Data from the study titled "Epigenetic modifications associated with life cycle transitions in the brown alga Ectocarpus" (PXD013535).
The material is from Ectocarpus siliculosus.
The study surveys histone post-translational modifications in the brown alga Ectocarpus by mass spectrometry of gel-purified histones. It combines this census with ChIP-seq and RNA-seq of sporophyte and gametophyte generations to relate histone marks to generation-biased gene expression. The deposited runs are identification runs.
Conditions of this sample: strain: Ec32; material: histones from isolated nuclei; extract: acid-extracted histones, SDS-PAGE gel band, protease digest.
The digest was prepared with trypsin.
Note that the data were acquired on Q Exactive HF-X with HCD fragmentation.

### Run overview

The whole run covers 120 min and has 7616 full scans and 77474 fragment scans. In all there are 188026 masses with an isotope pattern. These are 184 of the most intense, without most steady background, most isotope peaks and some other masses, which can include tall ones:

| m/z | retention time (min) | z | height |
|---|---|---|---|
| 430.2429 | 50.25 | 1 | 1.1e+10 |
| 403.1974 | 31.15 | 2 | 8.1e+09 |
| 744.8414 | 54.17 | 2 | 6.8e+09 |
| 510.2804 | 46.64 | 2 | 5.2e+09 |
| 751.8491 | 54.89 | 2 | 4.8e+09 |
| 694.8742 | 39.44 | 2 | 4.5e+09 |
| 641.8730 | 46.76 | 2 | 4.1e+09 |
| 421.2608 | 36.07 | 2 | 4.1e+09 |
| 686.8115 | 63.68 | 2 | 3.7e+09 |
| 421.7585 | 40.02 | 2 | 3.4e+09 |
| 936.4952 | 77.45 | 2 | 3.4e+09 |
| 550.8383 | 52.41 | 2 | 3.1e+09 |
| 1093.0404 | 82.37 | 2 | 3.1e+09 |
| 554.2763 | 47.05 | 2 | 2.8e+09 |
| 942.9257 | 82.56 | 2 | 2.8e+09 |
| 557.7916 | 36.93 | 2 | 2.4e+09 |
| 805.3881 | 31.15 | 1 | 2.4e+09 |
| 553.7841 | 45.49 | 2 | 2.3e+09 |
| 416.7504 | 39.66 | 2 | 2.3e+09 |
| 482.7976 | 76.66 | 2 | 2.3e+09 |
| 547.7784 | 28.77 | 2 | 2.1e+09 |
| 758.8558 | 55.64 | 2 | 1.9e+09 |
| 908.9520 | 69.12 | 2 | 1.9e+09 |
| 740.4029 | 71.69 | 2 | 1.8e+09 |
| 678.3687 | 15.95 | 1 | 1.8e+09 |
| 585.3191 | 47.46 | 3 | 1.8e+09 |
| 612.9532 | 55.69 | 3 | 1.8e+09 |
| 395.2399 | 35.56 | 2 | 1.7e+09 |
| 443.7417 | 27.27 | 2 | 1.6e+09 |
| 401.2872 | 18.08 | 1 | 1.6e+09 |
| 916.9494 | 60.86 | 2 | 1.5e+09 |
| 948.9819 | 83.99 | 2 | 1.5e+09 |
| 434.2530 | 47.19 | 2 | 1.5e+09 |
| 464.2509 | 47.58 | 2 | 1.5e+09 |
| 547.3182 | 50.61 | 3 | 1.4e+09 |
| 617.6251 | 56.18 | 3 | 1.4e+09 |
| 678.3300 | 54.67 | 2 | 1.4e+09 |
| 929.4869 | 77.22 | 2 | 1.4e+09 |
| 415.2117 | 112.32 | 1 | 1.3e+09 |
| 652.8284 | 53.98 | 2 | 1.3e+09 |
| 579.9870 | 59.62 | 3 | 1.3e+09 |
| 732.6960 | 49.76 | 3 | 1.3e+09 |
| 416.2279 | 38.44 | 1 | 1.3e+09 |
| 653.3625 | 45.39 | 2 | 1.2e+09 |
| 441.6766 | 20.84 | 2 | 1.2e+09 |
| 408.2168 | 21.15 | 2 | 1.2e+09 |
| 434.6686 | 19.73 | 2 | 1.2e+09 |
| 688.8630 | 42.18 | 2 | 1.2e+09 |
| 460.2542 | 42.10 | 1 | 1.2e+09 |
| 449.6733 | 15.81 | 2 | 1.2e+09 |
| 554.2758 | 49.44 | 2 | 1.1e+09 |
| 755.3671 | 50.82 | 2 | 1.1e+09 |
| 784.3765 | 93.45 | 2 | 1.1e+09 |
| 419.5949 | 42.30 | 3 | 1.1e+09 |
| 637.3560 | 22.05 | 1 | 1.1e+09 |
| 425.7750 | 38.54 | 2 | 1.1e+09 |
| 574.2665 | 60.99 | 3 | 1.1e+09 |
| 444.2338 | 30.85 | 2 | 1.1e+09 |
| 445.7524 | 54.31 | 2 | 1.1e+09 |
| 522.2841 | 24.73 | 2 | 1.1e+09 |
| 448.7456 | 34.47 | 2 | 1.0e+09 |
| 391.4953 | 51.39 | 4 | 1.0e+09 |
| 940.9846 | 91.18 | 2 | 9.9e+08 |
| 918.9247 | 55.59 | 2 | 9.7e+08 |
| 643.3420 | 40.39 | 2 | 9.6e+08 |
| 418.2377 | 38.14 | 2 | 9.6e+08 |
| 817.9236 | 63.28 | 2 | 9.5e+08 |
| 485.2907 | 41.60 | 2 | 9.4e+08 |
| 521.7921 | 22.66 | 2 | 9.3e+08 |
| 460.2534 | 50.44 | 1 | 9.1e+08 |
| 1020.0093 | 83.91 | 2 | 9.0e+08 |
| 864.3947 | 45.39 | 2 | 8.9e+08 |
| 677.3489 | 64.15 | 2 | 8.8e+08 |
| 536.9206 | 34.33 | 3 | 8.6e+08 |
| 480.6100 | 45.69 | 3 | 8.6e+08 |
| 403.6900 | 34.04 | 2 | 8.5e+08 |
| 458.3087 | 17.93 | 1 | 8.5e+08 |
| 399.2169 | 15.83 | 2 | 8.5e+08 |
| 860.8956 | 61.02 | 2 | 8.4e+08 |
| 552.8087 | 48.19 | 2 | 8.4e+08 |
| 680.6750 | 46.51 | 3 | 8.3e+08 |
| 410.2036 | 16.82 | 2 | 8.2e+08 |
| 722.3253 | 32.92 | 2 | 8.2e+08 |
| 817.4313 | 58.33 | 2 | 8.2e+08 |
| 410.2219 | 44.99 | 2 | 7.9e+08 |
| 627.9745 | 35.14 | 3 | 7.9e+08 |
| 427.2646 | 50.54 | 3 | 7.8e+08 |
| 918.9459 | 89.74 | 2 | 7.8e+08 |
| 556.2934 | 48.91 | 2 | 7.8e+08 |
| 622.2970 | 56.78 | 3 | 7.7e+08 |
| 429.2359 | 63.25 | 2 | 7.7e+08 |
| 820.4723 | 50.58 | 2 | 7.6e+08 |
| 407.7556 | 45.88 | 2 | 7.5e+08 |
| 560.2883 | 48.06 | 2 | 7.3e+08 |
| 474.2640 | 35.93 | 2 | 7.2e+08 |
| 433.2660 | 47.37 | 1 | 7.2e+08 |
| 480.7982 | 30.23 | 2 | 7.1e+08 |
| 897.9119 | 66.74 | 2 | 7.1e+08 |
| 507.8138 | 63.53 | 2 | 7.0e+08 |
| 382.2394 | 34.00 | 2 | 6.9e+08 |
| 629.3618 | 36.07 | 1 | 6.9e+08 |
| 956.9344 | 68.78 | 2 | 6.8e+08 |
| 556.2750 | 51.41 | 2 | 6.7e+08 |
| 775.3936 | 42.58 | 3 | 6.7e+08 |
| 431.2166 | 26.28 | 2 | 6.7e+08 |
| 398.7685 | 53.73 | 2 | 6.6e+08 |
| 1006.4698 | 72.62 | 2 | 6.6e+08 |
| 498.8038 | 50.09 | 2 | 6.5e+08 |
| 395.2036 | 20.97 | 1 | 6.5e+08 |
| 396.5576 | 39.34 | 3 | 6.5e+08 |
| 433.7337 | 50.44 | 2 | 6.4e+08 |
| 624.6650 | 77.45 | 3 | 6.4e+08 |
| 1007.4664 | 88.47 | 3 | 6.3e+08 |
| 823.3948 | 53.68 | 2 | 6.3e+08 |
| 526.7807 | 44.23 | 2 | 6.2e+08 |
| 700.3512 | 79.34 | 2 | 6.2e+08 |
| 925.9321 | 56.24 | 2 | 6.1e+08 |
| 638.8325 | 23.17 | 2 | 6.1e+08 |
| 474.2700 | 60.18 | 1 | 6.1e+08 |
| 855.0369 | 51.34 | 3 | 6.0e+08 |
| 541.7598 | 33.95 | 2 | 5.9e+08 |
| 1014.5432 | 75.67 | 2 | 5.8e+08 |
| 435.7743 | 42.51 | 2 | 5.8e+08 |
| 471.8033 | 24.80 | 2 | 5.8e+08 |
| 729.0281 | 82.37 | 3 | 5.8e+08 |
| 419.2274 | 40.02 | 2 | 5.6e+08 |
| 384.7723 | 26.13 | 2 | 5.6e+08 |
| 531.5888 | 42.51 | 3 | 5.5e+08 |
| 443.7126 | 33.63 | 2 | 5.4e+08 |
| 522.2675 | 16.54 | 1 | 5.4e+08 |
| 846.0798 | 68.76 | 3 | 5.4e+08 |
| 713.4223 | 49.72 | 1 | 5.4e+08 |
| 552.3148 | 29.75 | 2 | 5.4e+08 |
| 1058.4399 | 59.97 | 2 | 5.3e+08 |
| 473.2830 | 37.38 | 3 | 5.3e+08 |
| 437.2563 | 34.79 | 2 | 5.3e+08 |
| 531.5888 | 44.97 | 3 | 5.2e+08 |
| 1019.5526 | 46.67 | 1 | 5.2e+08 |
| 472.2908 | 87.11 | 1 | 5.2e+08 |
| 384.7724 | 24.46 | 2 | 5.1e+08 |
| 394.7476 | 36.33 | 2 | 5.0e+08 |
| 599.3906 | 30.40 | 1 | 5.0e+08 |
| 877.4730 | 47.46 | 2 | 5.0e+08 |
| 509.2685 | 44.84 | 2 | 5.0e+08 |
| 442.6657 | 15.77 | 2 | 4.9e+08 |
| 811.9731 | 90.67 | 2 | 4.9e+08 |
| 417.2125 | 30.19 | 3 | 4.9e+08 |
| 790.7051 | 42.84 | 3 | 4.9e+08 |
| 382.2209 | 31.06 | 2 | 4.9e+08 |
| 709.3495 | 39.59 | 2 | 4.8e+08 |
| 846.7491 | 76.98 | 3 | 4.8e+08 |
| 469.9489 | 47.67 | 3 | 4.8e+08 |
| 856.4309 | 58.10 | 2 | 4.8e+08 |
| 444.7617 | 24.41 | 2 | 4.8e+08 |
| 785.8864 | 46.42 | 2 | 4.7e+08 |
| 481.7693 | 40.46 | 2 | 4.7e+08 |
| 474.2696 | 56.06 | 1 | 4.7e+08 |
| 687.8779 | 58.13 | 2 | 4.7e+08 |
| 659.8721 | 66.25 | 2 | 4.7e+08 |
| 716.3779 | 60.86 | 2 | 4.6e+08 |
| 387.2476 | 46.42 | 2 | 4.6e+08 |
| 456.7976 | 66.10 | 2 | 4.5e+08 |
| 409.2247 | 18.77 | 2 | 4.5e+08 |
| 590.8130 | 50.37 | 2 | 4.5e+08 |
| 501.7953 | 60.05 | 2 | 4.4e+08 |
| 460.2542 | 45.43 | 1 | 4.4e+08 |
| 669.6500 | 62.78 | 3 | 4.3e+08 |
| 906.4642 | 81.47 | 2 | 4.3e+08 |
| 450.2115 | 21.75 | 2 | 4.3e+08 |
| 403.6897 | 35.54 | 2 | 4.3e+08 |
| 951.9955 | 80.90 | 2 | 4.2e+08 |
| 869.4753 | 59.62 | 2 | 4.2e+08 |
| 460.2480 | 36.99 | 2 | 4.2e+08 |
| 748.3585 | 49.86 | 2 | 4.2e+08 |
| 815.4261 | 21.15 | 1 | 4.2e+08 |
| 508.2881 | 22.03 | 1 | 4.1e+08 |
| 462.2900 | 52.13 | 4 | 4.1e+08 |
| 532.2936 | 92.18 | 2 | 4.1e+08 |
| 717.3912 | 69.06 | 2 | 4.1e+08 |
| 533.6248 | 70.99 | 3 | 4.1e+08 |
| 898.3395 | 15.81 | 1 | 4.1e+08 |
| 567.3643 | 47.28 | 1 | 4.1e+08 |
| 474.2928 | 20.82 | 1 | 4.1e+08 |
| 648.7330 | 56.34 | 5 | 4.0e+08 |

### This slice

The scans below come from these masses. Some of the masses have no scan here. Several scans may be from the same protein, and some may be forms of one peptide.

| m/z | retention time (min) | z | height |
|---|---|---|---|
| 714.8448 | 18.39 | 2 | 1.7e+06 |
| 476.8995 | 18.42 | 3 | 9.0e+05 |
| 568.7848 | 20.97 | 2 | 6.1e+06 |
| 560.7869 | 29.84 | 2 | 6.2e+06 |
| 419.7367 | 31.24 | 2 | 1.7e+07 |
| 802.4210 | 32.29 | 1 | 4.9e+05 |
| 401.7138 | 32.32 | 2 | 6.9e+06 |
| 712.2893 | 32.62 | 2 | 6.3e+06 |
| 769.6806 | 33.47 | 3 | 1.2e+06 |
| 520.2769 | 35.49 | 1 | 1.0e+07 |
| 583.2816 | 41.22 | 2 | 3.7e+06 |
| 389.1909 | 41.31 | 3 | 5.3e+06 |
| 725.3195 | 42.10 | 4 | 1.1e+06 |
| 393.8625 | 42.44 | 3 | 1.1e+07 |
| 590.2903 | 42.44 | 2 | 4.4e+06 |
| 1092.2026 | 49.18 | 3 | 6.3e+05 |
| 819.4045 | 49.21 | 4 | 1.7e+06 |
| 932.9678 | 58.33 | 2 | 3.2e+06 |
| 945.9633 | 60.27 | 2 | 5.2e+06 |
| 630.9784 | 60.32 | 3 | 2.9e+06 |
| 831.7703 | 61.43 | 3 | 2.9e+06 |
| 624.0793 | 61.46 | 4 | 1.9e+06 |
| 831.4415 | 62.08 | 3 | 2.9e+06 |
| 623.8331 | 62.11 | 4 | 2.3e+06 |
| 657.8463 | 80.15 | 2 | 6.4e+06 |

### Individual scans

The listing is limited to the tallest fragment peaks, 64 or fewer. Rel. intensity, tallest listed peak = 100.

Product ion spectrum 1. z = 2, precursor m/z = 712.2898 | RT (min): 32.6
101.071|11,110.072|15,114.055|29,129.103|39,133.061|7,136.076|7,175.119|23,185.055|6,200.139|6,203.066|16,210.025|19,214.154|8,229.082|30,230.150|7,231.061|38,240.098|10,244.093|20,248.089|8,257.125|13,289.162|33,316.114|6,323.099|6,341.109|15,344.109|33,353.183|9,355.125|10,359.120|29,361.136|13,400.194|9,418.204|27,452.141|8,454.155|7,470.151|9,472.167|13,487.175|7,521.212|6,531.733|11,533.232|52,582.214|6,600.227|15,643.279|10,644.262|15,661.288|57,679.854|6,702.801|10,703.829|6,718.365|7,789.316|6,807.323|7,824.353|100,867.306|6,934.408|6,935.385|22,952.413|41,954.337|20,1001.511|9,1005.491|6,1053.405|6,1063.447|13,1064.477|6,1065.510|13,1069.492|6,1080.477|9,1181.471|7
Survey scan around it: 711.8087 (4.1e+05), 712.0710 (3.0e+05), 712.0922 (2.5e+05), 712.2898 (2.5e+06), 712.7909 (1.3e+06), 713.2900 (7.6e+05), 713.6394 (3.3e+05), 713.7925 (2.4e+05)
Interpreted peaks: 101.07 = immonium Q | 114.06 = b1 | 136.08 = immonium Y | 175.12 = y1 | 203.07 = int DD-CO | 229.08 = b2 | 231.06 = int DD | 244.09 = int DQ | 257.13 = int QQ | 289.16 = y2 | 316.11 = a3 | 344.11 = b3 | 359.12 = int DDQ | 400.19 = y3-H2O | 418.20 = y3 | 454.16 = b4-H2O | 472.17 = b4 | 487.18 = int DDQQ | 531.73 = y8-H2O^2+ | 533.23 = y4 | 582.21 = b5-H2O | 600.23 = b5 | 643.28 = y5-H2O | 644.26 = y5-NH3 | 661.29 = y5 | 807.32 = y6-NH3 | 824.35 = y6 | 934.41 = y7-H2O | 935.39 = y7-NH3 | 952.41 = y7 | 1063.45 = y8-NH3 | 1080.48 = y8
ID: (ac)-ADDQQYQDENR, near certain
Source protein: RRM domain-containing protein (Esi_0144_0071, D7FKJ7)

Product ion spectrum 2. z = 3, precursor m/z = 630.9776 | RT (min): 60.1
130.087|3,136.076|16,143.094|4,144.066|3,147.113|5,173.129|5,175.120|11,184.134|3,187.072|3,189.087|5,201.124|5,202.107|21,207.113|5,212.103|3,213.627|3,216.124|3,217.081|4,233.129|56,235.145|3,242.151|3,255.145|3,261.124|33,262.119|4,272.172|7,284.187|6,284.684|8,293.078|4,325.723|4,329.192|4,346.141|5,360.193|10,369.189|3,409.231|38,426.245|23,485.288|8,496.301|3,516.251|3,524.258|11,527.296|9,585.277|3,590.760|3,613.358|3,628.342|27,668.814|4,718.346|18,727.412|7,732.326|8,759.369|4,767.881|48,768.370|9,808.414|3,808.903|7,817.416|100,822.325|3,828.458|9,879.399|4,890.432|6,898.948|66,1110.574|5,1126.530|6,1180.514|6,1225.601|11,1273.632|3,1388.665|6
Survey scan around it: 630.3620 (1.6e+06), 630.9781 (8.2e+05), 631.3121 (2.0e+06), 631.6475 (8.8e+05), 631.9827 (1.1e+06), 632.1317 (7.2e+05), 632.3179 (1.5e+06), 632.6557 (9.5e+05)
Interpreted peaks: 175.12 = y1 | 189.09 = a2 | 213.63 = y4^2+ | 217.08 = b2 | 255.15 = y5-H2O^2+ | 329.19 = y3 | 346.14 = b3-H2O | 426.25 = y4 | 527.30 = y5 | 628.34 = y6 | 727.41 = y7 | 822.33 = b8 | 828.46 = y8
ID: DTFNSAGEIQTVTTPPGR, near certain
Source protein: RRM domain-containing protein (Esi_0144_0071, D7FKJ7)

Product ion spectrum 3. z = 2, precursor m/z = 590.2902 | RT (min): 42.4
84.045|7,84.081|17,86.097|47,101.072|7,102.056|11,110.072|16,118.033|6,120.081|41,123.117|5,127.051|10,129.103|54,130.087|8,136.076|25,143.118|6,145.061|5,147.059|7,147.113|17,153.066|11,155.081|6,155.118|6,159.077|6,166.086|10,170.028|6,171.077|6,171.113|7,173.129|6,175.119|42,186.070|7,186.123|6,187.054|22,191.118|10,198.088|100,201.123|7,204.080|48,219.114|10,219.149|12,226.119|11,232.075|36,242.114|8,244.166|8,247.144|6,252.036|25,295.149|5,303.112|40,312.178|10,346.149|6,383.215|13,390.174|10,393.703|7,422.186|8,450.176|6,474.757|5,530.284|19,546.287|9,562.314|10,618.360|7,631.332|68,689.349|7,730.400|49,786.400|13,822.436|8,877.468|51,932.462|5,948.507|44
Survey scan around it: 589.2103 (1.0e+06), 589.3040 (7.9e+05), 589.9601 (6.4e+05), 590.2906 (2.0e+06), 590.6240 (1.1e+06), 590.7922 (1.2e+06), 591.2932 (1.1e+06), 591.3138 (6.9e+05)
Interpreted peaks: 110.07 = immonium H | 120.08 = immonium F | 173.13 = int VT-CO | 175.12 = y1 | 191.12 = int AF-CO | 201.12 = int VT | 204.08 = a2 | 219.11 = int AF | 219.15 = int FV-CO | 232.08 = b2 | 247.14 = int FV | 295.15 = y2-NH3 | 303.11 = b3 | 312.18 = y2 | 383.22 = y3 | 422.19 = a4 | 450.18 = b4 | 474.76 = y8^2+ | 530.28 = y4 | 631.33 = y5 | 730.40 = y6 | 877.47 = y7 | 948.51 = y8
ID: GC(pam)AFVTFAHR, likely
Source protein: RRM domain-containing protein (Esi_0144_0071, D7FKJ7), if the peptide is right

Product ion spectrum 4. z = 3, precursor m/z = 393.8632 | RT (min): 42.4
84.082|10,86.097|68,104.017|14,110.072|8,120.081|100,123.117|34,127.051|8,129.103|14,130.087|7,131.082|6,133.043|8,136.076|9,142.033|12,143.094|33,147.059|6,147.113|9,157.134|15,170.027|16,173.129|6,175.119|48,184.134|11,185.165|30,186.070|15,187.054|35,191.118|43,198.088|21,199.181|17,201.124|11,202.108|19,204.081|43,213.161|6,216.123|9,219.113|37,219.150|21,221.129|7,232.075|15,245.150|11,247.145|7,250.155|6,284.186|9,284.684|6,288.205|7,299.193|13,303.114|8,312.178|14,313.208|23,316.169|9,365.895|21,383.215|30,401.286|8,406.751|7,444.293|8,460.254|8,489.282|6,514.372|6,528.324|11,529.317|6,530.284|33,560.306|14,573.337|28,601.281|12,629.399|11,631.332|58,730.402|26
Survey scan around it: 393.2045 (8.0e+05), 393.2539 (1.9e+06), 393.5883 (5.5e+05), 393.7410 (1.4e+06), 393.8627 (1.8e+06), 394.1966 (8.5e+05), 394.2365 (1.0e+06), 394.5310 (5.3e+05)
Interpreted peaks: 110.07 = immonium H | 120.08 = immonium F | 175.12 = y1 | 204.08 = a2 | 232.08 = b2 | 303.11 = b3 | 312.18 = y2 | 316.17 = y5^2+ | 383.22 = y3 | 530.28 = y4 | 631.33 = y5 | 730.40 = y6
ID: GC(pam)AFVTFAHR, likely
Source protein: RRM domain-containing protein (Esi_0144_0071, D7FKJ7), if the peptide is right

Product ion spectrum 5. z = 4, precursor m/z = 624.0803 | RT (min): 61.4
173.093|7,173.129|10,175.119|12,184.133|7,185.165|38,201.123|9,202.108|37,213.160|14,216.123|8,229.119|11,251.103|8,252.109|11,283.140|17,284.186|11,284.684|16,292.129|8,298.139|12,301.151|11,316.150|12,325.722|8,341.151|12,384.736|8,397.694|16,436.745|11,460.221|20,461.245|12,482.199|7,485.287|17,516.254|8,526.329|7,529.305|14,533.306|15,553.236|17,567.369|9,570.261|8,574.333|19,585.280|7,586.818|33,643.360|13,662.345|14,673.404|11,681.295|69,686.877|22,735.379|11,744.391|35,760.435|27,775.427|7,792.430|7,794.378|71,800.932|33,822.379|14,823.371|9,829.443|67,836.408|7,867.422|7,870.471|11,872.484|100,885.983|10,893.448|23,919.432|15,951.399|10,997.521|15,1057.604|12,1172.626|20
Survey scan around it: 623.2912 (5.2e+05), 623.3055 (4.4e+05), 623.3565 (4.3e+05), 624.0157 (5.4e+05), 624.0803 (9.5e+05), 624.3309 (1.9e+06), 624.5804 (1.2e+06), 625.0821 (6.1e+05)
Interpreted peaks: 173.09 = int TA | 173.13 = int SL-CO | 175.12 = y1 | 185.17 = int LV-CO | 201.12 = int SL | 213.16 = int LV | 229.12 = int LD | 252.11 = b2 | 283.14 = int TAQ-H2O | 298.14 = int LDS-H2O | 301.15 = int TAQ | 316.15 = int LDS | 341.15 = b6^2+ | 397.69 = b7^2+ | 436.75 = y8^2+ | 482.20 = b4 | 529.31 = y10^2+ | 533.31 = y5 | 553.24 = b5 | 586.82 = y11^2+ | 643.36 = y12^2+ | 662.35 = y6 | 681.30 = b6 | 686.88 = y13^2+ | 735.38 = y14-H2O^2+ | 744.39 = y14^2+ | 775.43 = y7 | 794.38 = b7 | 800.93 = y15^2+ | 872.48 = y8 | 893.45 = b8 | 1057.60 = y10 | 1172.63 = y11
ID: NHETAQLVLDSLN(deam)GKPIEGTSLR, near certain
Source protein: RRM domain-containing protein (Esi_0144_0071, D7FKJ7)

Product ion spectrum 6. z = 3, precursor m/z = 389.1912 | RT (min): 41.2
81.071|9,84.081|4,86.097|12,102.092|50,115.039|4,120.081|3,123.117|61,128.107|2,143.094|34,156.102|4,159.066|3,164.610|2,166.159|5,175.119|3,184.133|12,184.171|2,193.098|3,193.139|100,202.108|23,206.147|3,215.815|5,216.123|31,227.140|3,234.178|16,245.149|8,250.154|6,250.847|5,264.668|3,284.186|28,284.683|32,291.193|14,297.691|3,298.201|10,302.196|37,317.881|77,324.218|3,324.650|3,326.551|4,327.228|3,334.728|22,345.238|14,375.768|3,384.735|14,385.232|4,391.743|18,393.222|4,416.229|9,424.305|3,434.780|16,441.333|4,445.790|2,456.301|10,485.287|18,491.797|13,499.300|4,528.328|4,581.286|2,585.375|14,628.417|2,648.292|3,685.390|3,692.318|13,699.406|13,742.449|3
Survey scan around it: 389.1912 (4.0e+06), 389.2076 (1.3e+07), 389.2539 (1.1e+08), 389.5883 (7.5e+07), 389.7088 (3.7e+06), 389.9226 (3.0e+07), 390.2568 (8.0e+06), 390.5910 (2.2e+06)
Interpreted peaks: 120.08 = immonium F | 175.12 = y1
ID: GC(cam)AFVTFAHR, toss-up
Source protein: RRM domain-containing protein (Esi_0144_0071, D7FKJ7), if the peptide is right

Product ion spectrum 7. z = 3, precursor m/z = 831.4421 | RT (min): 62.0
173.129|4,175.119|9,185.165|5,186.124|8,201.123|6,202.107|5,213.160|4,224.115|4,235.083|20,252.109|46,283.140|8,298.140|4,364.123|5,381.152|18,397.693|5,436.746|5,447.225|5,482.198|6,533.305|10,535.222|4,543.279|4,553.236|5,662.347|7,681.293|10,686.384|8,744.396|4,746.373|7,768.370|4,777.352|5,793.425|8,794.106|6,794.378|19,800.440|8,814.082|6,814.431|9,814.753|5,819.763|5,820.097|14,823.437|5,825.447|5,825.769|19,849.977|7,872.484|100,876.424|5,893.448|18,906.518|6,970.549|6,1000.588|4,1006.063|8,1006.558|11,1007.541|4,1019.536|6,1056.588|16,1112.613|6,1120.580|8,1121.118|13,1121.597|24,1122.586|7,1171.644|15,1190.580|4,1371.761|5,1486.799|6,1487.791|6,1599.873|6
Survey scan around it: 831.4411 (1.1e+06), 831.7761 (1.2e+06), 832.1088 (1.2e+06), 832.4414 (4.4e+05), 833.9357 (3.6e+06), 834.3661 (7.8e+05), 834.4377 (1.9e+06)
Against scan 5, this peptide measures about 0.99 Da lighter. The peaks in common include scan 5's b7, b7^2+, b8, y1, y5, y6, y8 and y8^2+. Moved by the same mass, divided by the ion's charge: that scan's y11 to 1171.64, y13^2+ to 686.38, y15^2+ to 800.44.
Interpreted peaks: 173.13 = int SL-CO | 175.12 = y1 | 185.17 = int LV-CO | 186.12 = int GK | 201.12 = int SL | 213.16 = int LV | 224.12 = a2 | 235.08 = b2-NH3 | 252.11 = b2 | 364.12 = b3-NH3 | 381.15 = b3 | 397.69 = b7^2+ | 436.75 = y8^2+ | 447.23 = b8^2+ | 482.20 = b4 | 533.31 = y5 | 535.22 = b5-H2O | 553.24 = b5 | 662.35 = y6 | 681.29 = b6 | 686.38 = y13^2+ | 777.35 = b7-NH3 | 793.43 = y22^3+ | 794.38 = b7 | 800.44 = y15^2+ | 825.45 = p-H2O^3+ | 825.77 = p-NH3^3+ | 849.98 = y16^2+ | 872.48 = y8 | 876.42 = b8-NH3 | 893.45 = b8 | 906.52 = y17^2+ | 970.55 = y18^2+ | 1000.59 = y9 | 1006.06 = y19^2+ | 1006.56 = y19^2+ iso1 | 1056.59 = y20^2+ | 1121.12 = y21^2+ | 1171.64 = y11 | 1190.58 = b11-H2O | 1371.76 = y13 | 1486.80 = y14 | 1487.79 = y14 iso1 | 1599.87 = y15
ID: NHETAQLVLDSLNGKPIEGTSLR, near certain
Source protein: RRM domain-containing protein (Esi_0144_0071, D7FKJ7)

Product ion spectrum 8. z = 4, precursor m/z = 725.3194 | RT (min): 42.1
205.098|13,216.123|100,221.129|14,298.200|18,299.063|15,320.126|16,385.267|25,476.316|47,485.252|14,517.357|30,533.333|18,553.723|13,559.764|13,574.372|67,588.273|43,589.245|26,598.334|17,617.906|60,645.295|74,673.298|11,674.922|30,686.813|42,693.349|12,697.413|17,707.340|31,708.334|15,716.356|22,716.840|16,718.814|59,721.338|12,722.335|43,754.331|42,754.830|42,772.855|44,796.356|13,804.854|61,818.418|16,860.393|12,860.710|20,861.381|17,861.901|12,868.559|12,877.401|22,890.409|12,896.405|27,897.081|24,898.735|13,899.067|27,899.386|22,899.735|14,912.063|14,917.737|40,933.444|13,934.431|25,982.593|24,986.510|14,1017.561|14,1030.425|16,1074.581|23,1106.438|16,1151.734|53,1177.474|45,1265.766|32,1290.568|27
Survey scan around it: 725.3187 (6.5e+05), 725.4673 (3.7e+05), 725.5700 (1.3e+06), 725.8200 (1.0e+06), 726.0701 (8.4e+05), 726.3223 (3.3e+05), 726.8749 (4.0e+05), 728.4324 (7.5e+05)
Interpreted peaks: 205.10 = b2 | 320.13 = b3 | 553.72 = b9^2+ | 559.76 = y9^2+ | 588.27 = y10^2+ | 589.25 = b10^2+ | 645.30 = y11^2+ | 686.81 = y12-CH4SO^2+ | 718.81 = y12^2+ | 722.34 = y13-CH4SO^2+ | 754.33 = y13^2+ | 754.83 = y13^2+ iso1 | 772.86 = y14-CH4SO^2+ | 796.36 = y14-NH3^2+ | 804.85 = y14^2+ | 860.39 = y22^3+ | 898.74 = y23^3+ | 899.07 = y23^3+ iso1 | 917.74 = y24^3+ | 1106.44 = b9 | 1177.47 = b10 | 1290.57 = b11
ID: FGDEQERDEALTAM(ox)NGAEC(cam)C(cam)GRPIR, very likely
Source protein: RRM domain-containing protein (Esi_0144_0071, D7FKJ7)

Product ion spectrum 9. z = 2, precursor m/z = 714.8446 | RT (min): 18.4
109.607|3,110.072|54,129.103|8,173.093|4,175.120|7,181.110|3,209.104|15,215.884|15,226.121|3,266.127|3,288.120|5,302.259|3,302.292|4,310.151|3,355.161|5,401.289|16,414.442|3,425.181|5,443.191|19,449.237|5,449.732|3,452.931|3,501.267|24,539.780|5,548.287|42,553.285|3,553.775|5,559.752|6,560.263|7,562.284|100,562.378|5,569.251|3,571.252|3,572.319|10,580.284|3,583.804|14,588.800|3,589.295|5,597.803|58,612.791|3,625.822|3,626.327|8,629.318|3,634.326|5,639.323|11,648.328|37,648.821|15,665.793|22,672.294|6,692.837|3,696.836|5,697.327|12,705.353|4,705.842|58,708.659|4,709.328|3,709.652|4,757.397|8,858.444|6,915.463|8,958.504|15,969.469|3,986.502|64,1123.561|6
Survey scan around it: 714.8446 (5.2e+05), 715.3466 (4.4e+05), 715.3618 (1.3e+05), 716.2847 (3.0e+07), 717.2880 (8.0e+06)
Interpreted peaks: 110.07 = immonium H | 173.09 = int AT | 181.11 = int AH-CO | 209.10 = int AH | 266.13 = int GAH | 288.12 = y3-H2O | 310.15 = int HAT | 425.18 = y4-H2O | 443.19 = y4 | 553.29 = b11-H2O^2+ | 553.78 = b11-NH3^2+ | 562.28 = b11^2+ | 571.25 = y6 | 572.32 = b5 | 588.80 = b12-H2O^2+ | 589.30 = b12-NH3^2+ | 597.80 = b12^2+ | 639.32 = b13-H2O^2+ | 648.33 = b13^2+ | 672.29 = y7 | 705.84 = p-H2O^2+ | 757.40 = b7 | 858.44 = b8 | 915.46 = b9 | 958.50 = a10 | 969.47 = b10-NH3 | 986.50 = b10 | 1123.56 = b11
ID: RTSVQGQTGAHATD, near certain
Source protein: RRM domain-containing protein (Esi_0144_0071, D7FKJ7)

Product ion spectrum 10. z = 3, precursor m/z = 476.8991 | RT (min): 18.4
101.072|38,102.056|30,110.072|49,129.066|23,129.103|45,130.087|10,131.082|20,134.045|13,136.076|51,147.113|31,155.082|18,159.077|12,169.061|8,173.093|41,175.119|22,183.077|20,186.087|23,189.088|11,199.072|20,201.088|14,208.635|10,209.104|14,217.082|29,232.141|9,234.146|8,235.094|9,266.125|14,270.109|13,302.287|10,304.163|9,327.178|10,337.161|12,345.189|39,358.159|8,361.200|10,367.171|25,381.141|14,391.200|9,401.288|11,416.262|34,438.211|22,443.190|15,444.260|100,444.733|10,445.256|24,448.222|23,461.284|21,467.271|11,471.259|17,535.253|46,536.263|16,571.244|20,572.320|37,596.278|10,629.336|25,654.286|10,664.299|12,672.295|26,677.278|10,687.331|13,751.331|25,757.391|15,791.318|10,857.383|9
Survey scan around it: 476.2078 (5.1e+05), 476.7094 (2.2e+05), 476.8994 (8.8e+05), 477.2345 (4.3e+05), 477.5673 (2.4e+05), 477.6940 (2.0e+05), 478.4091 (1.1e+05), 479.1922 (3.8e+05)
Same neutral mass as scan 9, at another charge and at about the same time. Recurring here: scan 9's b5, b7, y4, y6 and y7.
Interpreted peaks: 101.07 = immonium Q | 110.07 = immonium H | 134.05 = y1 | 217.08 = y2-H2O | 235.09 = y2 | 266.13 = int GAH | 327.18 = b3-H2O | 337.16 = int GAHA | 345.19 = b3 | 367.17 = int TGAH | 416.26 = a4 | 443.19 = y4 | 444.26 = b4 | 571.24 = y6 | 572.32 = b5 | 629.34 = b6 | 654.29 = y7-H2O | 672.30 = y7 | 757.39 = b7 | 857.38 = y9
ID: RTSVQGQTGAHATD, near certain
Source protein: RRM domain-containing protein (Esi_0144_0071, D7FKJ7)

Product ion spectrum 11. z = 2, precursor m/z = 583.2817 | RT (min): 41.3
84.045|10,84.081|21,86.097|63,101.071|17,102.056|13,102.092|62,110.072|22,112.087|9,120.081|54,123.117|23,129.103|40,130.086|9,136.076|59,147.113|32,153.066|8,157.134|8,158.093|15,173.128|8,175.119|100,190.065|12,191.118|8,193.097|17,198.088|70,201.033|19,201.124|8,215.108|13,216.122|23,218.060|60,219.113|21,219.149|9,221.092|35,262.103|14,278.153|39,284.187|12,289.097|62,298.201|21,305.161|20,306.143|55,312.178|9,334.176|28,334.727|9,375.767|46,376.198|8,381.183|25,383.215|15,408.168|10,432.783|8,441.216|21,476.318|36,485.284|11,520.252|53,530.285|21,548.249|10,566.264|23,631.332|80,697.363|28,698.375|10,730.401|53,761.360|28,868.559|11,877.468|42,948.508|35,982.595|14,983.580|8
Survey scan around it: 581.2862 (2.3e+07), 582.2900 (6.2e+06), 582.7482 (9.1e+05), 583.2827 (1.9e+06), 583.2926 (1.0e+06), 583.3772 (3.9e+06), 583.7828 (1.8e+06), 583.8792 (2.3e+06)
Interpreted peaks: 110.07 = immonium H | 112.09 = immonium R-NH3 | 120.08 = immonium F | 158.09 = y1-NH3 | 175.12 = y1 | 190.07 = a2 | 218.06 = b2 | 289.10 = b3 | 312.18 = y2 | 383.22 = y3 | 530.29 = y4 | 631.33 = y5 | 730.40 = y6 | 877.47 = y7 | 948.51 = y8
ID: GC(cam)AFVTFAHR, near certain
Source protein: RRM domain-containing protein (Esi_0144_0071, D7FKJ7)

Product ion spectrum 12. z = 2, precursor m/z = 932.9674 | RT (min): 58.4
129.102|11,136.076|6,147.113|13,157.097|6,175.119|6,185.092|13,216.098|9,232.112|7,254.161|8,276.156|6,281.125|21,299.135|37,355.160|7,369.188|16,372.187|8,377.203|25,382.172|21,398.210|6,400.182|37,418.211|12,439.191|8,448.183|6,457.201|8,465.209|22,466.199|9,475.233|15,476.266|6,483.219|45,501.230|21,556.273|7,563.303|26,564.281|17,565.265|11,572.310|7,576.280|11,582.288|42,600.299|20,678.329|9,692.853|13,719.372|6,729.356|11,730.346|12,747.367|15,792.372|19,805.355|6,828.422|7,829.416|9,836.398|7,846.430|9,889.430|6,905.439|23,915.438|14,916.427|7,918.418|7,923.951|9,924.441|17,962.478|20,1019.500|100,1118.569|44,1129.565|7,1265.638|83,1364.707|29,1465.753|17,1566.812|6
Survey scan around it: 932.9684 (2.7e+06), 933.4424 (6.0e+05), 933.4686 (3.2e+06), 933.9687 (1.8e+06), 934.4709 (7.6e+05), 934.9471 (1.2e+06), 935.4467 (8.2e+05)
Interpreted peaks: 129.10 = y1-H2O | 147.11 = y1 | 157.10 = a2 | 185.09 = b2 | 216.10 = int NT | 276.16 = y2 | 281.13 = b3-H2O | 299.14 = b3 | 372.19 = a4 | 377.20 = y3 | 382.17 = b4-H2O | 400.18 = b4 | 476.27 = y4 | 483.22 = b5-H2O | 501.23 = b5 | 563.30 = y5 | 582.29 = b6-H2O | 600.30 = b6 | 678.33 = y6 | 719.37 = a7 | 729.36 = b7-H2O | 730.35 = b7-NH3 | 747.37 = b7 | 792.37 = y7 | 828.42 = b8-H2O | 829.42 = b8-NH3 | 846.43 = b8 | 962.48 = y9 | 1019.50 = y10 | 1118.57 = y11 | 1265.64 = y12 | 1364.71 = y13 | 1465.75 = y14 | 1566.81 = y15
ID: PSNTTVFVGGINDSVTEK, near certain
Source protein: RRM domain-containing protein (Esi_0144_0071, D7FKJ7)

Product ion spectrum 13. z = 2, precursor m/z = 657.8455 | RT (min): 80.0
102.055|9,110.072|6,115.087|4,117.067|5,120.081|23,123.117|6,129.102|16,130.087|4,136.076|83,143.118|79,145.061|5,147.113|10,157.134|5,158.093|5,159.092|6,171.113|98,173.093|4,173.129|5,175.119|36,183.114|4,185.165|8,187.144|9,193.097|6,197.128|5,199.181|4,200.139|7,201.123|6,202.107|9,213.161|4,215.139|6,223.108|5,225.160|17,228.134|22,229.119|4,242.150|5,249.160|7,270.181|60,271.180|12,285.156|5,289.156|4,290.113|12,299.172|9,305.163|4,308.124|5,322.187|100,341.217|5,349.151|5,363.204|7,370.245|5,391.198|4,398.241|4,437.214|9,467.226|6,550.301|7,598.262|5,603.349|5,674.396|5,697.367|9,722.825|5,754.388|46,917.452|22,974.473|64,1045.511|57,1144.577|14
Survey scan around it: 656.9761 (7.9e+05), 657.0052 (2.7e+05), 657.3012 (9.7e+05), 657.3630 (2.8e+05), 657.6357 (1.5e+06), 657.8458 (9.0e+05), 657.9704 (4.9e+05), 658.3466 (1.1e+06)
Interpreted peaks: 120.08 = immonium F | 136.08 = immonium Y | 143.12 = a2 | 158.09 = y1-NH3 | 171.11 = b2 | 175.12 = y1 | 185.17 = int IV-CO | 201.12 = int ID-CO | 213.16 = int IV | 228.13 = int VAG | 229.12 = int ID | 270.18 = b3 | 305.16 = y2-NH3 | 322.19 = y2 | 341.22 = b4 | 349.15 = int AGYG | 370.25 = a5 | 391.20 = int VAGY | 398.24 = b5 | 437.21 = y3 | 550.30 = y4 | 697.37 = y5 | 754.39 = y6 | 917.45 = y7 | 974.47 = y8 | 1045.51 = y9 | 1144.58 = y10
ID: GIVAGYGFIDFR, near certain
Source protein: RRM domain-containing protein (Esi_0144_0071, D7FKJ7)

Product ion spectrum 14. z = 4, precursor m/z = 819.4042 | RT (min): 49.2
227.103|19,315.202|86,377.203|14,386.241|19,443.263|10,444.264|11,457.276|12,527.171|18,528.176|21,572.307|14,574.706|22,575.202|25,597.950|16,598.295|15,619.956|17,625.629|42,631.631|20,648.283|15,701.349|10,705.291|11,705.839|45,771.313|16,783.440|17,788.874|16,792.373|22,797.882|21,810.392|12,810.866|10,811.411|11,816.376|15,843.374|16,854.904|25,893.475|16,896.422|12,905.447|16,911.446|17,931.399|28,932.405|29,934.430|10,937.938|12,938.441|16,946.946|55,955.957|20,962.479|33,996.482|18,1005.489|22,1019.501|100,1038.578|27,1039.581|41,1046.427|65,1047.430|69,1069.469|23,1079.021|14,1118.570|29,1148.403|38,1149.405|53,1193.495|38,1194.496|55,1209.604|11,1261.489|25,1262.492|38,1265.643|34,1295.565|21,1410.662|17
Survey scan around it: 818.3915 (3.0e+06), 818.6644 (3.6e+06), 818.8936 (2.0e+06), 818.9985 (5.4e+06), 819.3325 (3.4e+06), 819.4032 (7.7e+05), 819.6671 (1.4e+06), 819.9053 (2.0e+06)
Relative to scan 12, this peptide measures about 1409.67 Da heavier. The peaks in common include that scan's y3, y7, y9, y10, y11 and y12.
Interpreted peaks: 377.20 = y3 | 705.84 = b14^2+ | 788.87 = b16-H2O^2+ | 792.37 = y7 | 797.88 = b16^2+ | 854.90 = b17^2+ | 896.42 = b18-H2O^2+ | 946.95 = b19-H2O^2+ | 955.96 = b19^2+ | 962.48 = y9 | 996.48 = b20-H2O^2+ | 1005.49 = b20^2+ | 1019.50 = y10 | 1079.02 = b21^2+ | 1118.57 = y11 | 1265.64 = y12 | 1410.66 = b14
ID: RTSVQGQTGAHATDPSNTTVFVGGINDSVTEK, very likely
Source protein: RRM domain-containing protein (Esi_0144_0071, D7FKJ7)
Likely co-fragmented peptide: KPEADDDM(ox)DDLFDDDEDAAPAK, 3+, precursor 818.66. Ions: 315.20 = y3 | 386.24 = y4 | 457.28 = y5 | 572.31 = y6 | 701.35 = y7 | 771.31 = b7 | 816.38 = y8 | 931.40 = y9 | 1046.43 = y10 | 1148.40 = b10 | 1193.50 = y11 | 1261.49 = b11

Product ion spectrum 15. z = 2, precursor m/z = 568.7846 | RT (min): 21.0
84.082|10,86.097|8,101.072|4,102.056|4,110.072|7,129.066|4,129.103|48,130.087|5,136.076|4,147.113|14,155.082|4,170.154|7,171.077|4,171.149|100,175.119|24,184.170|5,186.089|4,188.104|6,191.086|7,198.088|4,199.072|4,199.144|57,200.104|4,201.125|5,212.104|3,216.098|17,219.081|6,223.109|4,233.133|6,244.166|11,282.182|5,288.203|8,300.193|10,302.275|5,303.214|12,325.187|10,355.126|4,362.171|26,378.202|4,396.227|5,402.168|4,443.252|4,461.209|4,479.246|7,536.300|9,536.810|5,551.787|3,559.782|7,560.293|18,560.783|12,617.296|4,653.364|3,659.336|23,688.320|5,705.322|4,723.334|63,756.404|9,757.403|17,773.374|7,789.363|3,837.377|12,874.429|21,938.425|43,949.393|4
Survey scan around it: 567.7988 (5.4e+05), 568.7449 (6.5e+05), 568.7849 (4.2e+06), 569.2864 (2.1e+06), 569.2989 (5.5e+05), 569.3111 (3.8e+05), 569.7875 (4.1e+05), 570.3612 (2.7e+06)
Interpreted peaks: 84.08 = immonium K-NH3 | 129.10 = y1-H2O | 130.09 = y1-NH3 | 147.11 = y1 | 171.15 = a2 | 188.10 = int TN-CO | 198.09 = int TN-H2O | 199.14 = b2 | 201.13 = int VT | 212.10 = int NP | 216.10 = int TN | 282.18 = b3-H2O | 300.19 = b3 | 362.17 = y7^2+ | 378.20 = y4 | 396.23 = b4-H2O | 479.25 = y5 | 559.78 = p-H2O^2+ | 659.34 = y7-CH4SO | 705.32 = y7-H2O | 723.33 = y7 | 773.37 = y8-CH4SO | 837.38 = y8 | 874.43 = y9-CH4SO | 938.43 = y9
ID: VVTNPM(ox)TGSSK, near certain
Source protein: RRM domain-containing protein (Esi_0144_0071, D7FKJ7)

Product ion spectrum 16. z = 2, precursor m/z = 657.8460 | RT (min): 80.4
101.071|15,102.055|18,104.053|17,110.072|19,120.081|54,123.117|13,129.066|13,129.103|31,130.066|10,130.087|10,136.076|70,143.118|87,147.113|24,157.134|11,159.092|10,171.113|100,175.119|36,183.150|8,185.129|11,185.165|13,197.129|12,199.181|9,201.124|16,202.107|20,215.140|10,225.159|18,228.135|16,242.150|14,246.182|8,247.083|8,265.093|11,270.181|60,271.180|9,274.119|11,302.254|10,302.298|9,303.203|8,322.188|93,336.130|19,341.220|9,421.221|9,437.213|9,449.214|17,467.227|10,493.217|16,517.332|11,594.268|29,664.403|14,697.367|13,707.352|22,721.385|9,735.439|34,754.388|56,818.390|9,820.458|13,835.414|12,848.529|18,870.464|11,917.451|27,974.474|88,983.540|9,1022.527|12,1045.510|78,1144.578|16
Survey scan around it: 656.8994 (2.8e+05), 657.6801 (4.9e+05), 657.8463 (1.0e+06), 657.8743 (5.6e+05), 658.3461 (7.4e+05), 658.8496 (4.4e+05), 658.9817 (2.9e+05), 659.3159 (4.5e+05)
Same precursor as scan 13 and at about the same time. Recurring here: scan 13's y2, y3, y5, y6, y7, y8, y9 and y10.
Interpreted peaks: 101.07 = int AG-CO | 120.08 = immonium F | 129.07 = int AG | 136.08 = immonium Y | 143.12 = a2 | 171.11 = b2 | 175.12 = y1 | 228.14 = int VAG | 270.18 = b3 | 322.19 = y2 | 341.22 = b4 | 437.21 = y3 | 697.37 = y5 | 754.39 = y6 | 917.45 = y7 | 974.47 = y8 | 1045.51 = y9 | 1144.58 = y10
ID: GIVAGYGFIDFR, near certain
Source protein: RRM domain-containing protein (Esi_0144_0071, D7FKJ7)

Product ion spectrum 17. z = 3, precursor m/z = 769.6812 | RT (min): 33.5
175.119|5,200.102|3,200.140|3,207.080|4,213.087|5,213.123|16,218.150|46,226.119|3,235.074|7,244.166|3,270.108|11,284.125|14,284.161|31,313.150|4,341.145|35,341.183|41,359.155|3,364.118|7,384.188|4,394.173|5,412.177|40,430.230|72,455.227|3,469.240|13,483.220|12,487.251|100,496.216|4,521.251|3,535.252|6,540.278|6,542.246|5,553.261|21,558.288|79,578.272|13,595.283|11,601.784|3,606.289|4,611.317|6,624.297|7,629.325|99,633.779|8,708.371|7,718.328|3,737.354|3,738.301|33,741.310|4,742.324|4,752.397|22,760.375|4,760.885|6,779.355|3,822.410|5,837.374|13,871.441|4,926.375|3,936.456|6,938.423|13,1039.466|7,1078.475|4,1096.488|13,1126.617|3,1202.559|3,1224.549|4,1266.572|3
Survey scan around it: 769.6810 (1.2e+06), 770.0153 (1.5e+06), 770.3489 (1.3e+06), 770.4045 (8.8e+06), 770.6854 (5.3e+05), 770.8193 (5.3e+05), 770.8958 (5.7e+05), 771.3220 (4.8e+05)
Interpreted peaks: 175.12 = y1 | 341.15 = b4-H2O | 359.16 = b4 | 496.22 = b5 | 521.25 = y4 | 542.25 = b10^2+ | 578.27 = y5 | 595.28 = b6 | 708.37 = b7 | 738.30 = y6 | 822.41 = b8 | 837.37 = y7 | 936.46 = b9 | 938.42 = y8 | 1039.47 = y9 | 1078.48 = y10-H2O | 1096.49 = y10 | 1224.55 = y11
ID: ASAEHVINNM(ox)QGTTVC(cam)GSC(cam)VR, near certain
Source protein: RRM domain-containing protein (Esi_0144_0071, D7FKJ7)

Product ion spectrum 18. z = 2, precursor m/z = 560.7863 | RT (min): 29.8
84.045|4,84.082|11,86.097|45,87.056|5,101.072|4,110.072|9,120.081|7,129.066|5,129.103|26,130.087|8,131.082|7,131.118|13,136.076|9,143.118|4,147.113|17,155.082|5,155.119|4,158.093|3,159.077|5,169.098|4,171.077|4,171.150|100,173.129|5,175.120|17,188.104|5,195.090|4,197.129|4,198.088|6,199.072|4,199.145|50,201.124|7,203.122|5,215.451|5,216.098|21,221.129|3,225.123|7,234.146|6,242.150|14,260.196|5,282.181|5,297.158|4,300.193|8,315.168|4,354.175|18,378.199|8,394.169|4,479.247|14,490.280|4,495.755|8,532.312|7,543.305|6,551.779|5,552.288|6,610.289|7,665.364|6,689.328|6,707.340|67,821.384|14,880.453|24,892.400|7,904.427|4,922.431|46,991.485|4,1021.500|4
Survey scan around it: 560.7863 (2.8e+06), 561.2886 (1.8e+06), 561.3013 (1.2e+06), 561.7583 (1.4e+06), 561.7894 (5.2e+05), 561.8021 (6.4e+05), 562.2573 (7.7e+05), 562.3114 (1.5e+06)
Relative to scan 15, this peptide measures about 16.00 Da lighter. Recurring here: scan 15's b2, b3, y1, y4 and y5. Shifted by that mass, divided by the ion's charge: that scan's y7 to 707.34, y7^2+ to 354.18, y8 to 821.38, y9 to 922.43.
Interpreted peaks: 84.08 = immonium K-NH3 | 87.06 = immonium N | 129.10 = y1-H2O | 130.09 = y1-NH3 | 131.08 = int TG-CO | 147.11 = y1 | 159.08 = int TG | 171.15 = a2 | 173.13 = int VT-CO | 188.10 = int TN-CO | 198.09 = int TN-H2O | 199.15 = b2 | 201.12 = int VT | 216.10 = int TN | 234.15 = y2 | 282.18 = b3-H2O | 297.16 = int VTN-H2O | 300.19 = b3 | 315.17 = int VTN | 354.18 = y7^2+ | 378.20 = y4 | 479.25 = y5 | 551.78 = p-H2O^2+ | 610.29 = y6 | 689.33 = y7-H2O | 707.34 = y7 | 821.38 = y8 | 904.43 = y9-H2O | 922.43 = y9 | 1021.50 = y10
ID: VVTNPMTGSSK, near certain
Source protein: RRM domain-containing protein (Esi_0144_0071, D7FKJ7)

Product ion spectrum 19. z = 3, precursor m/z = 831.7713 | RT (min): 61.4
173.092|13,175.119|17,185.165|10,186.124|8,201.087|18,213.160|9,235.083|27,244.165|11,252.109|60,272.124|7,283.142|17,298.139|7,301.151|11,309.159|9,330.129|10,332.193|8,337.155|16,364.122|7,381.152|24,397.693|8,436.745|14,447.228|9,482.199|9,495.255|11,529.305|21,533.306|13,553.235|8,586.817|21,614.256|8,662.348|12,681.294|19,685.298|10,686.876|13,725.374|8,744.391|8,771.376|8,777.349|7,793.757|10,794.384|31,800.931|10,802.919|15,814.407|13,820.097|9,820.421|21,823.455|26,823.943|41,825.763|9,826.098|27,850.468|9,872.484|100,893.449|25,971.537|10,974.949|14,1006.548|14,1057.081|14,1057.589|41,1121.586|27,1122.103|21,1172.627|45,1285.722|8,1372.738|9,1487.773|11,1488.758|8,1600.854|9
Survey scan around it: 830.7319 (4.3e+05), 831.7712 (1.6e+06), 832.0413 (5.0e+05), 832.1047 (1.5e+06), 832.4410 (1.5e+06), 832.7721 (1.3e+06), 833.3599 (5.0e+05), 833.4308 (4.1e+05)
The same neutral mass as scan 5, at another charge and at about the same time. The peaks in common include that scan's y8, y8^2+, y10^2+, y11, y11^2+, y13^2+, y14^2+ and y15^2+.
Interpreted peaks: 173.09 = int TA | 175.12 = y1 | 185.17 = int LV-CO | 186.12 = int GK | 213.16 = int LV | 235.08 = b2-NH3 | 252.11 = b2 | 283.14 = int TAQ-H2O | 301.15 = int TAQ | 364.12 = b3-NH3 | 381.15 = b3 | 397.69 = b7^2+ | 436.75 = y8^2+ | 447.23 = b8^2+ | 482.20 = b4 | 495.26 = b9-NH3^2+ | 529.31 = y10^2+ | 533.31 = y5 | 553.24 = b5 | 586.82 = y11^2+ | 662.35 = y6 | 681.29 = b6 | 686.88 = y13^2+ | 744.39 = y14^2+ | 777.35 = b7-NH3 | 793.76 = y22^3+ | 794.38 = b7 | 800.93 = y15^2+ | 825.76 = p-H2O^3+ | 826.10 = p-NH3^3+ | 850.47 = y16^2+ | 872.48 = y8 | 893.45 = b8 | 1057.08 = y20^2+ | 1172.63 = y11 | 1285.72 = y12 | 1372.74 = y13 | 1487.77 = y14 | 1600.85 = y15
ID: NHETAQLVLDSLN(deam)GKPIEGTSLR, near certain
Source protein: RRM domain-containing protein (Esi_0144_0071, D7FKJ7)

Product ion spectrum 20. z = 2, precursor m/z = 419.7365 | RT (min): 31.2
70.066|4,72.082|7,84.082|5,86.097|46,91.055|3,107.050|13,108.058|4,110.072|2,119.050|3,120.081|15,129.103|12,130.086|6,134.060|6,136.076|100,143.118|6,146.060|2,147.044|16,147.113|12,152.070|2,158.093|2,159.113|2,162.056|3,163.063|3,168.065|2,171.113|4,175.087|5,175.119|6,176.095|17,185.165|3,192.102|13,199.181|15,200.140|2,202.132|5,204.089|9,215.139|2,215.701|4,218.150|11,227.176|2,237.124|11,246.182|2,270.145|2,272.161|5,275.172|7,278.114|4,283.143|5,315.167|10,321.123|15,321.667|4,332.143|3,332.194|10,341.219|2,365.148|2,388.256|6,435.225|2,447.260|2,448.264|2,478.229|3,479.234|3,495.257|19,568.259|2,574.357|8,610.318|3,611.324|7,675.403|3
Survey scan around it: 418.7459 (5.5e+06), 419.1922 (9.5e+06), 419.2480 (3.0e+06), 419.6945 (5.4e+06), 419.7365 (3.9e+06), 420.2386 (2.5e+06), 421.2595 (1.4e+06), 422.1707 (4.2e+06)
Interpreted peaks: 72.08 = immonium V | 84.08 = immonium K-NH3 | 86.10 = immonium L/I | 129.10 = y1-H2O | 130.09 = y1-NH3 | 136.08 = immonium Y | 143.12 = int LG-CO | 147.11 = y1 | 171.11 = int LG | 200.14 = y2-H2O | 218.15 = y2 | 237.12 = a2 | 275.17 = y3 | 341.22 = int VLGA | 388.26 = y4 | 574.36 = y6 | 675.40 = y7
ID: YTSVLGAK, near certain
Source protein: RRM domain-containing protein (Esi_0144_0071, D7FKJ7)

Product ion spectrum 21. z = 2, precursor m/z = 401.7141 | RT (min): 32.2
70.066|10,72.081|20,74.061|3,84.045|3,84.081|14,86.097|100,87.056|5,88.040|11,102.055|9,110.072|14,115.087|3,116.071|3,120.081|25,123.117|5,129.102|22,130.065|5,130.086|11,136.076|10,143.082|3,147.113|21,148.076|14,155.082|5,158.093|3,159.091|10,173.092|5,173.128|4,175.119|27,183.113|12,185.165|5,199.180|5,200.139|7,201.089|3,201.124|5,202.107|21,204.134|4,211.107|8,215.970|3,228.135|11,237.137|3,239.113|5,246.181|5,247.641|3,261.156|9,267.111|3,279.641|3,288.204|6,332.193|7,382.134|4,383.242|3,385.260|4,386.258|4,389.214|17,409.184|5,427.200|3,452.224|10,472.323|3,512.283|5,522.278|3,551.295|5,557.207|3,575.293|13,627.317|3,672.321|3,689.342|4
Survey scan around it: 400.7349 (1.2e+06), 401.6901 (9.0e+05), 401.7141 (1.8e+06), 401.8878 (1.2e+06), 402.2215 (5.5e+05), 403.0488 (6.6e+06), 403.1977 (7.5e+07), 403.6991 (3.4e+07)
Interpreted peaks: 84.08 = immonium K-NH3 | 86.10 = immonium L/I | 87.06 = immonium N | 129.10 = y1-H2O | 130.09 = y1-NH3 | 147.11 = y1 | 159.09 = immonium W | 200.14 = a2 | 204.13 = y2 | 211.11 = b2-NH3 | 228.14 = b2 | 261.16 = y3 | 332.19 = y4 | 389.21 = y5 | 575.29 = y6 | 689.34 = y7
ID: LNWGAGGK, near certain
Source protein: RRM domain-containing protein (Esi_0144_0071, D7FKJ7)

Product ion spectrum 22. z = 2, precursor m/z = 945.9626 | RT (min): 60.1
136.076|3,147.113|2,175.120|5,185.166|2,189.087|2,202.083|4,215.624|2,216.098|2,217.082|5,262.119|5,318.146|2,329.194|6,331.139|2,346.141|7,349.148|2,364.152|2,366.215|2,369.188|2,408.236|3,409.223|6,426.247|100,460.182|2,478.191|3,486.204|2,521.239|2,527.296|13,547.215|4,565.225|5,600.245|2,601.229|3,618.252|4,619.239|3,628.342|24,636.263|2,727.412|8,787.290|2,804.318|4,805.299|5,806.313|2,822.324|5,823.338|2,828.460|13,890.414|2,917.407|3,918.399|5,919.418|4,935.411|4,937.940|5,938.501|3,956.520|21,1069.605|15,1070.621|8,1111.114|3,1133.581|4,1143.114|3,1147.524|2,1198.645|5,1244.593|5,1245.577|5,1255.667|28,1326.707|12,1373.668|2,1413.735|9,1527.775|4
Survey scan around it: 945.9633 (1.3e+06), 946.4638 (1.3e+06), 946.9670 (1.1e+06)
The same neutral mass as scan 2, in a different charge state and at about the same time. Recurring here: that scan's b8, y1, y3, y4, y5, y6, y7 and y8.
Interpreted peaks: 175.12 = y1 | 189.09 = a2 | 202.08 = int NS | 216.10 = int SAG | 217.08 = b2 | 262.12 = int FN | 329.19 = y3 | 346.14 = b3-H2O | 364.15 = b3 | 408.24 = y4-H2O | 409.22 = y4-NH3 | 426.25 = y4 | 460.18 = b4-H2O | 478.19 = b4 | 527.30 = y5 | 547.22 = b5-H2O | 565.23 = b5 | 618.25 = b6-H2O | 619.24 = b6-NH3 | 628.34 = y6 | 636.26 = b6 | 727.41 = y7 | 804.32 = b8-H2O | 805.30 = b8-NH3 | 822.32 = b8 | 828.46 = y8 | 917.41 = b9-H2O | 935.41 = b9 | 938.50 = y9-H2O | 956.52 = y9 | 1069.61 = y10 | 1198.65 = y11 | 1245.58 = b12-H2O | 1255.67 = y12 | 1326.71 = y13 | 1413.74 = y14 | 1527.78 = y15
ID: DTFNSAGEIQTVTTPPGR, near certain
Source protein: RRM domain-containing protein (Esi_0144_0071, D7FKJ7)

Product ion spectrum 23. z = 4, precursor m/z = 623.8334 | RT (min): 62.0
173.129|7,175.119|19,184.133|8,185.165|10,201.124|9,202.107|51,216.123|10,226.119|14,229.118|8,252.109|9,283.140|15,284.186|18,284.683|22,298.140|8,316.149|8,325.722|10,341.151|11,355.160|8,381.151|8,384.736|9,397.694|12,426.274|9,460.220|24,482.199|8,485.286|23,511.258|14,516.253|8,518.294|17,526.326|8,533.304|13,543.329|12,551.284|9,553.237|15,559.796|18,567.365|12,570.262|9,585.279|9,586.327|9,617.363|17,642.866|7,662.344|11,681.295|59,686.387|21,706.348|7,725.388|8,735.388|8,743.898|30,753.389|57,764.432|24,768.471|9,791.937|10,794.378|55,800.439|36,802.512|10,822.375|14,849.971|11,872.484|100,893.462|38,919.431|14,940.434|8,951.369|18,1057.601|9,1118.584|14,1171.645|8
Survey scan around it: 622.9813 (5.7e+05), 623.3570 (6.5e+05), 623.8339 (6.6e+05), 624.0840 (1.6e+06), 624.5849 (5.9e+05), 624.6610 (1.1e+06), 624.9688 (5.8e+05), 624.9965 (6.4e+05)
Same neutral mass as scan 7, at another charge and at about the same time. The peaks in common include that scan's y1, y5, y6, y8, y11, y13^2+, y15^2+ and y16^2+.
Interpreted peaks: 173.13 = int SL-CO | 175.12 = y1 | 201.12 = int SL | 229.12 = int LD | 252.11 = b2 | 298.14 = int LDS-H2O | 316.15 = int LDS | 341.15 = b6^2+ | 381.15 = b3 | 397.69 = b7^2+ | 482.20 = b4 | 533.30 = y5 | 553.24 = b5 | 586.33 = y11^2+ | 642.87 = y12^2+ | 662.34 = y6 | 681.30 = b6 | 686.39 = y13^2+ | 735.39 = y14-NH3^2+ | 743.90 = y14^2+ | 794.38 = b7 | 800.44 = y15^2+ | 849.97 = y16^2+ | 872.48 = y8 | 1057.60 = y10 | 1171.65 = y11
ID: NHETAQLVLDSLNGKPIEGTSLR, near certain
Source protein: RRM domain-containing protein (Esi_0144_0071, D7FKJ7)
Likely co-fragmented peptide: RPEQLEPQEFVELTR, 3+, precursor 624.33. Ions: 518.29 = y4 | 617.36 = y5 | 753.39 = b6 | 764.43 = y6 | 1118.58 = y9

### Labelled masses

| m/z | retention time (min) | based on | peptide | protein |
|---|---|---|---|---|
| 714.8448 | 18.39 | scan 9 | RTSVQGQTGAHATD | RRM domain-containing protein (D7FKJ7) |
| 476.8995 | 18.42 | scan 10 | RTSVQGQTGAHATD | RRM domain-containing protein (D7FKJ7) |
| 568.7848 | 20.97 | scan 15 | VVTNPM(ox)TGSSK | RRM domain-containing protein (D7FKJ7) |
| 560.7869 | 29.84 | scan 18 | VVTNPMTGSSK | RRM domain-containing protein (D7FKJ7) |
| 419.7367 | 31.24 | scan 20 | YTSVLGAK | RRM domain-containing protein (D7FKJ7) |
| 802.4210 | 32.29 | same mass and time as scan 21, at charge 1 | LNWGAGGK | RRM domain-containing protein (D7FKJ7) |
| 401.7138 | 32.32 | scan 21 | LNWGAGGK | RRM domain-containing protein (D7FKJ7) |
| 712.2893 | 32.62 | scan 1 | (ac)-ADDQQYQDENR | RRM domain-containing protein (D7FKJ7) |
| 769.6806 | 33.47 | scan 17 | ASAEHVINNM(ox)QGTTVC(cam)GSC(cam)VR | RRM domain-containing protein (D7FKJ7) |
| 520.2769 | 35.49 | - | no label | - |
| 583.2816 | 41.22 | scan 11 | GC(cam)AFVTFAHR | RRM domain-containing protein (D7FKJ7) |
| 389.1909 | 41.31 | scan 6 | GC(cam)AFVTFAHR (uncertain) | RRM domain-containing protein (D7FKJ7), if the peptide is right |
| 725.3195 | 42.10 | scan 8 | FGDEQERDEALTAM(ox)NGAEC(cam)C(cam)GRPIR | RRM domain-containing protein (D7FKJ7) |
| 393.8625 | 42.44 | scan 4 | GC(pam)AFVTFAHR (uncertain) | RRM domain-containing protein (D7FKJ7), if the peptide is right |
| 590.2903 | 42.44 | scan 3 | GC(pam)AFVTFAHR (uncertain) | RRM domain-containing protein (D7FKJ7), if the peptide is right |
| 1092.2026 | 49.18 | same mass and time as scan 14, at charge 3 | RTSVQGQTGAHATDPSNTTVFVGGINDSVTEK | RRM domain-containing protein (D7FKJ7) |
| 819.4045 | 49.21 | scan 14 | RTSVQGQTGAHATDPSNTTVFVGGINDSVTEK | RRM domain-containing protein (D7FKJ7) |
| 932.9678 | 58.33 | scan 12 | PSNTTVFVGGINDSVTEK | RRM domain-containing protein (D7FKJ7) |
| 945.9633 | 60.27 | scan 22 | DTFNSAGEIQTVTTPPGR | RRM domain-containing protein (D7FKJ7) |
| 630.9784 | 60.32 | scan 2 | DTFNSAGEIQTVTTPPGR | RRM domain-containing protein (D7FKJ7) |
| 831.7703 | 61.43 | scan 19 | NHETAQLVLDSLN(deam)GKPIEGTSLR | RRM domain-containing protein (D7FKJ7) |
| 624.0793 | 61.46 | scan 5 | NHETAQLVLDSLN(deam)GKPIEGTSLR | RRM domain-containing protein (D7FKJ7) |
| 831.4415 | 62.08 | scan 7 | NHETAQLVLDSLNGKPIEGTSLR | RRM domain-containing protein (D7FKJ7) |
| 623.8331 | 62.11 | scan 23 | NHETAQLVLDSLNGKPIEGTSLR | RRM domain-containing protein (D7FKJ7) |
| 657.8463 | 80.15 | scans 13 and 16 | GIVAGYGFIDFR | RRM domain-containing protein (D7FKJ7) |

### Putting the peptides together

- Scans 1, 2, 5, 7, 8, 9, 10, 11, 12, 13, 14, 15, 16, 17, 18, 19, 20, 21, 22 and 23: 13 peptides of RRM domain-containing protein (Esi_0144_0071, D7FKJ7). These scans cover residues 2-12, 55-89, 92-99, 131-149, 156-180, 187-218 and 222-270 of its 434 residues. Scans 3, 4 and 6 may belong here too.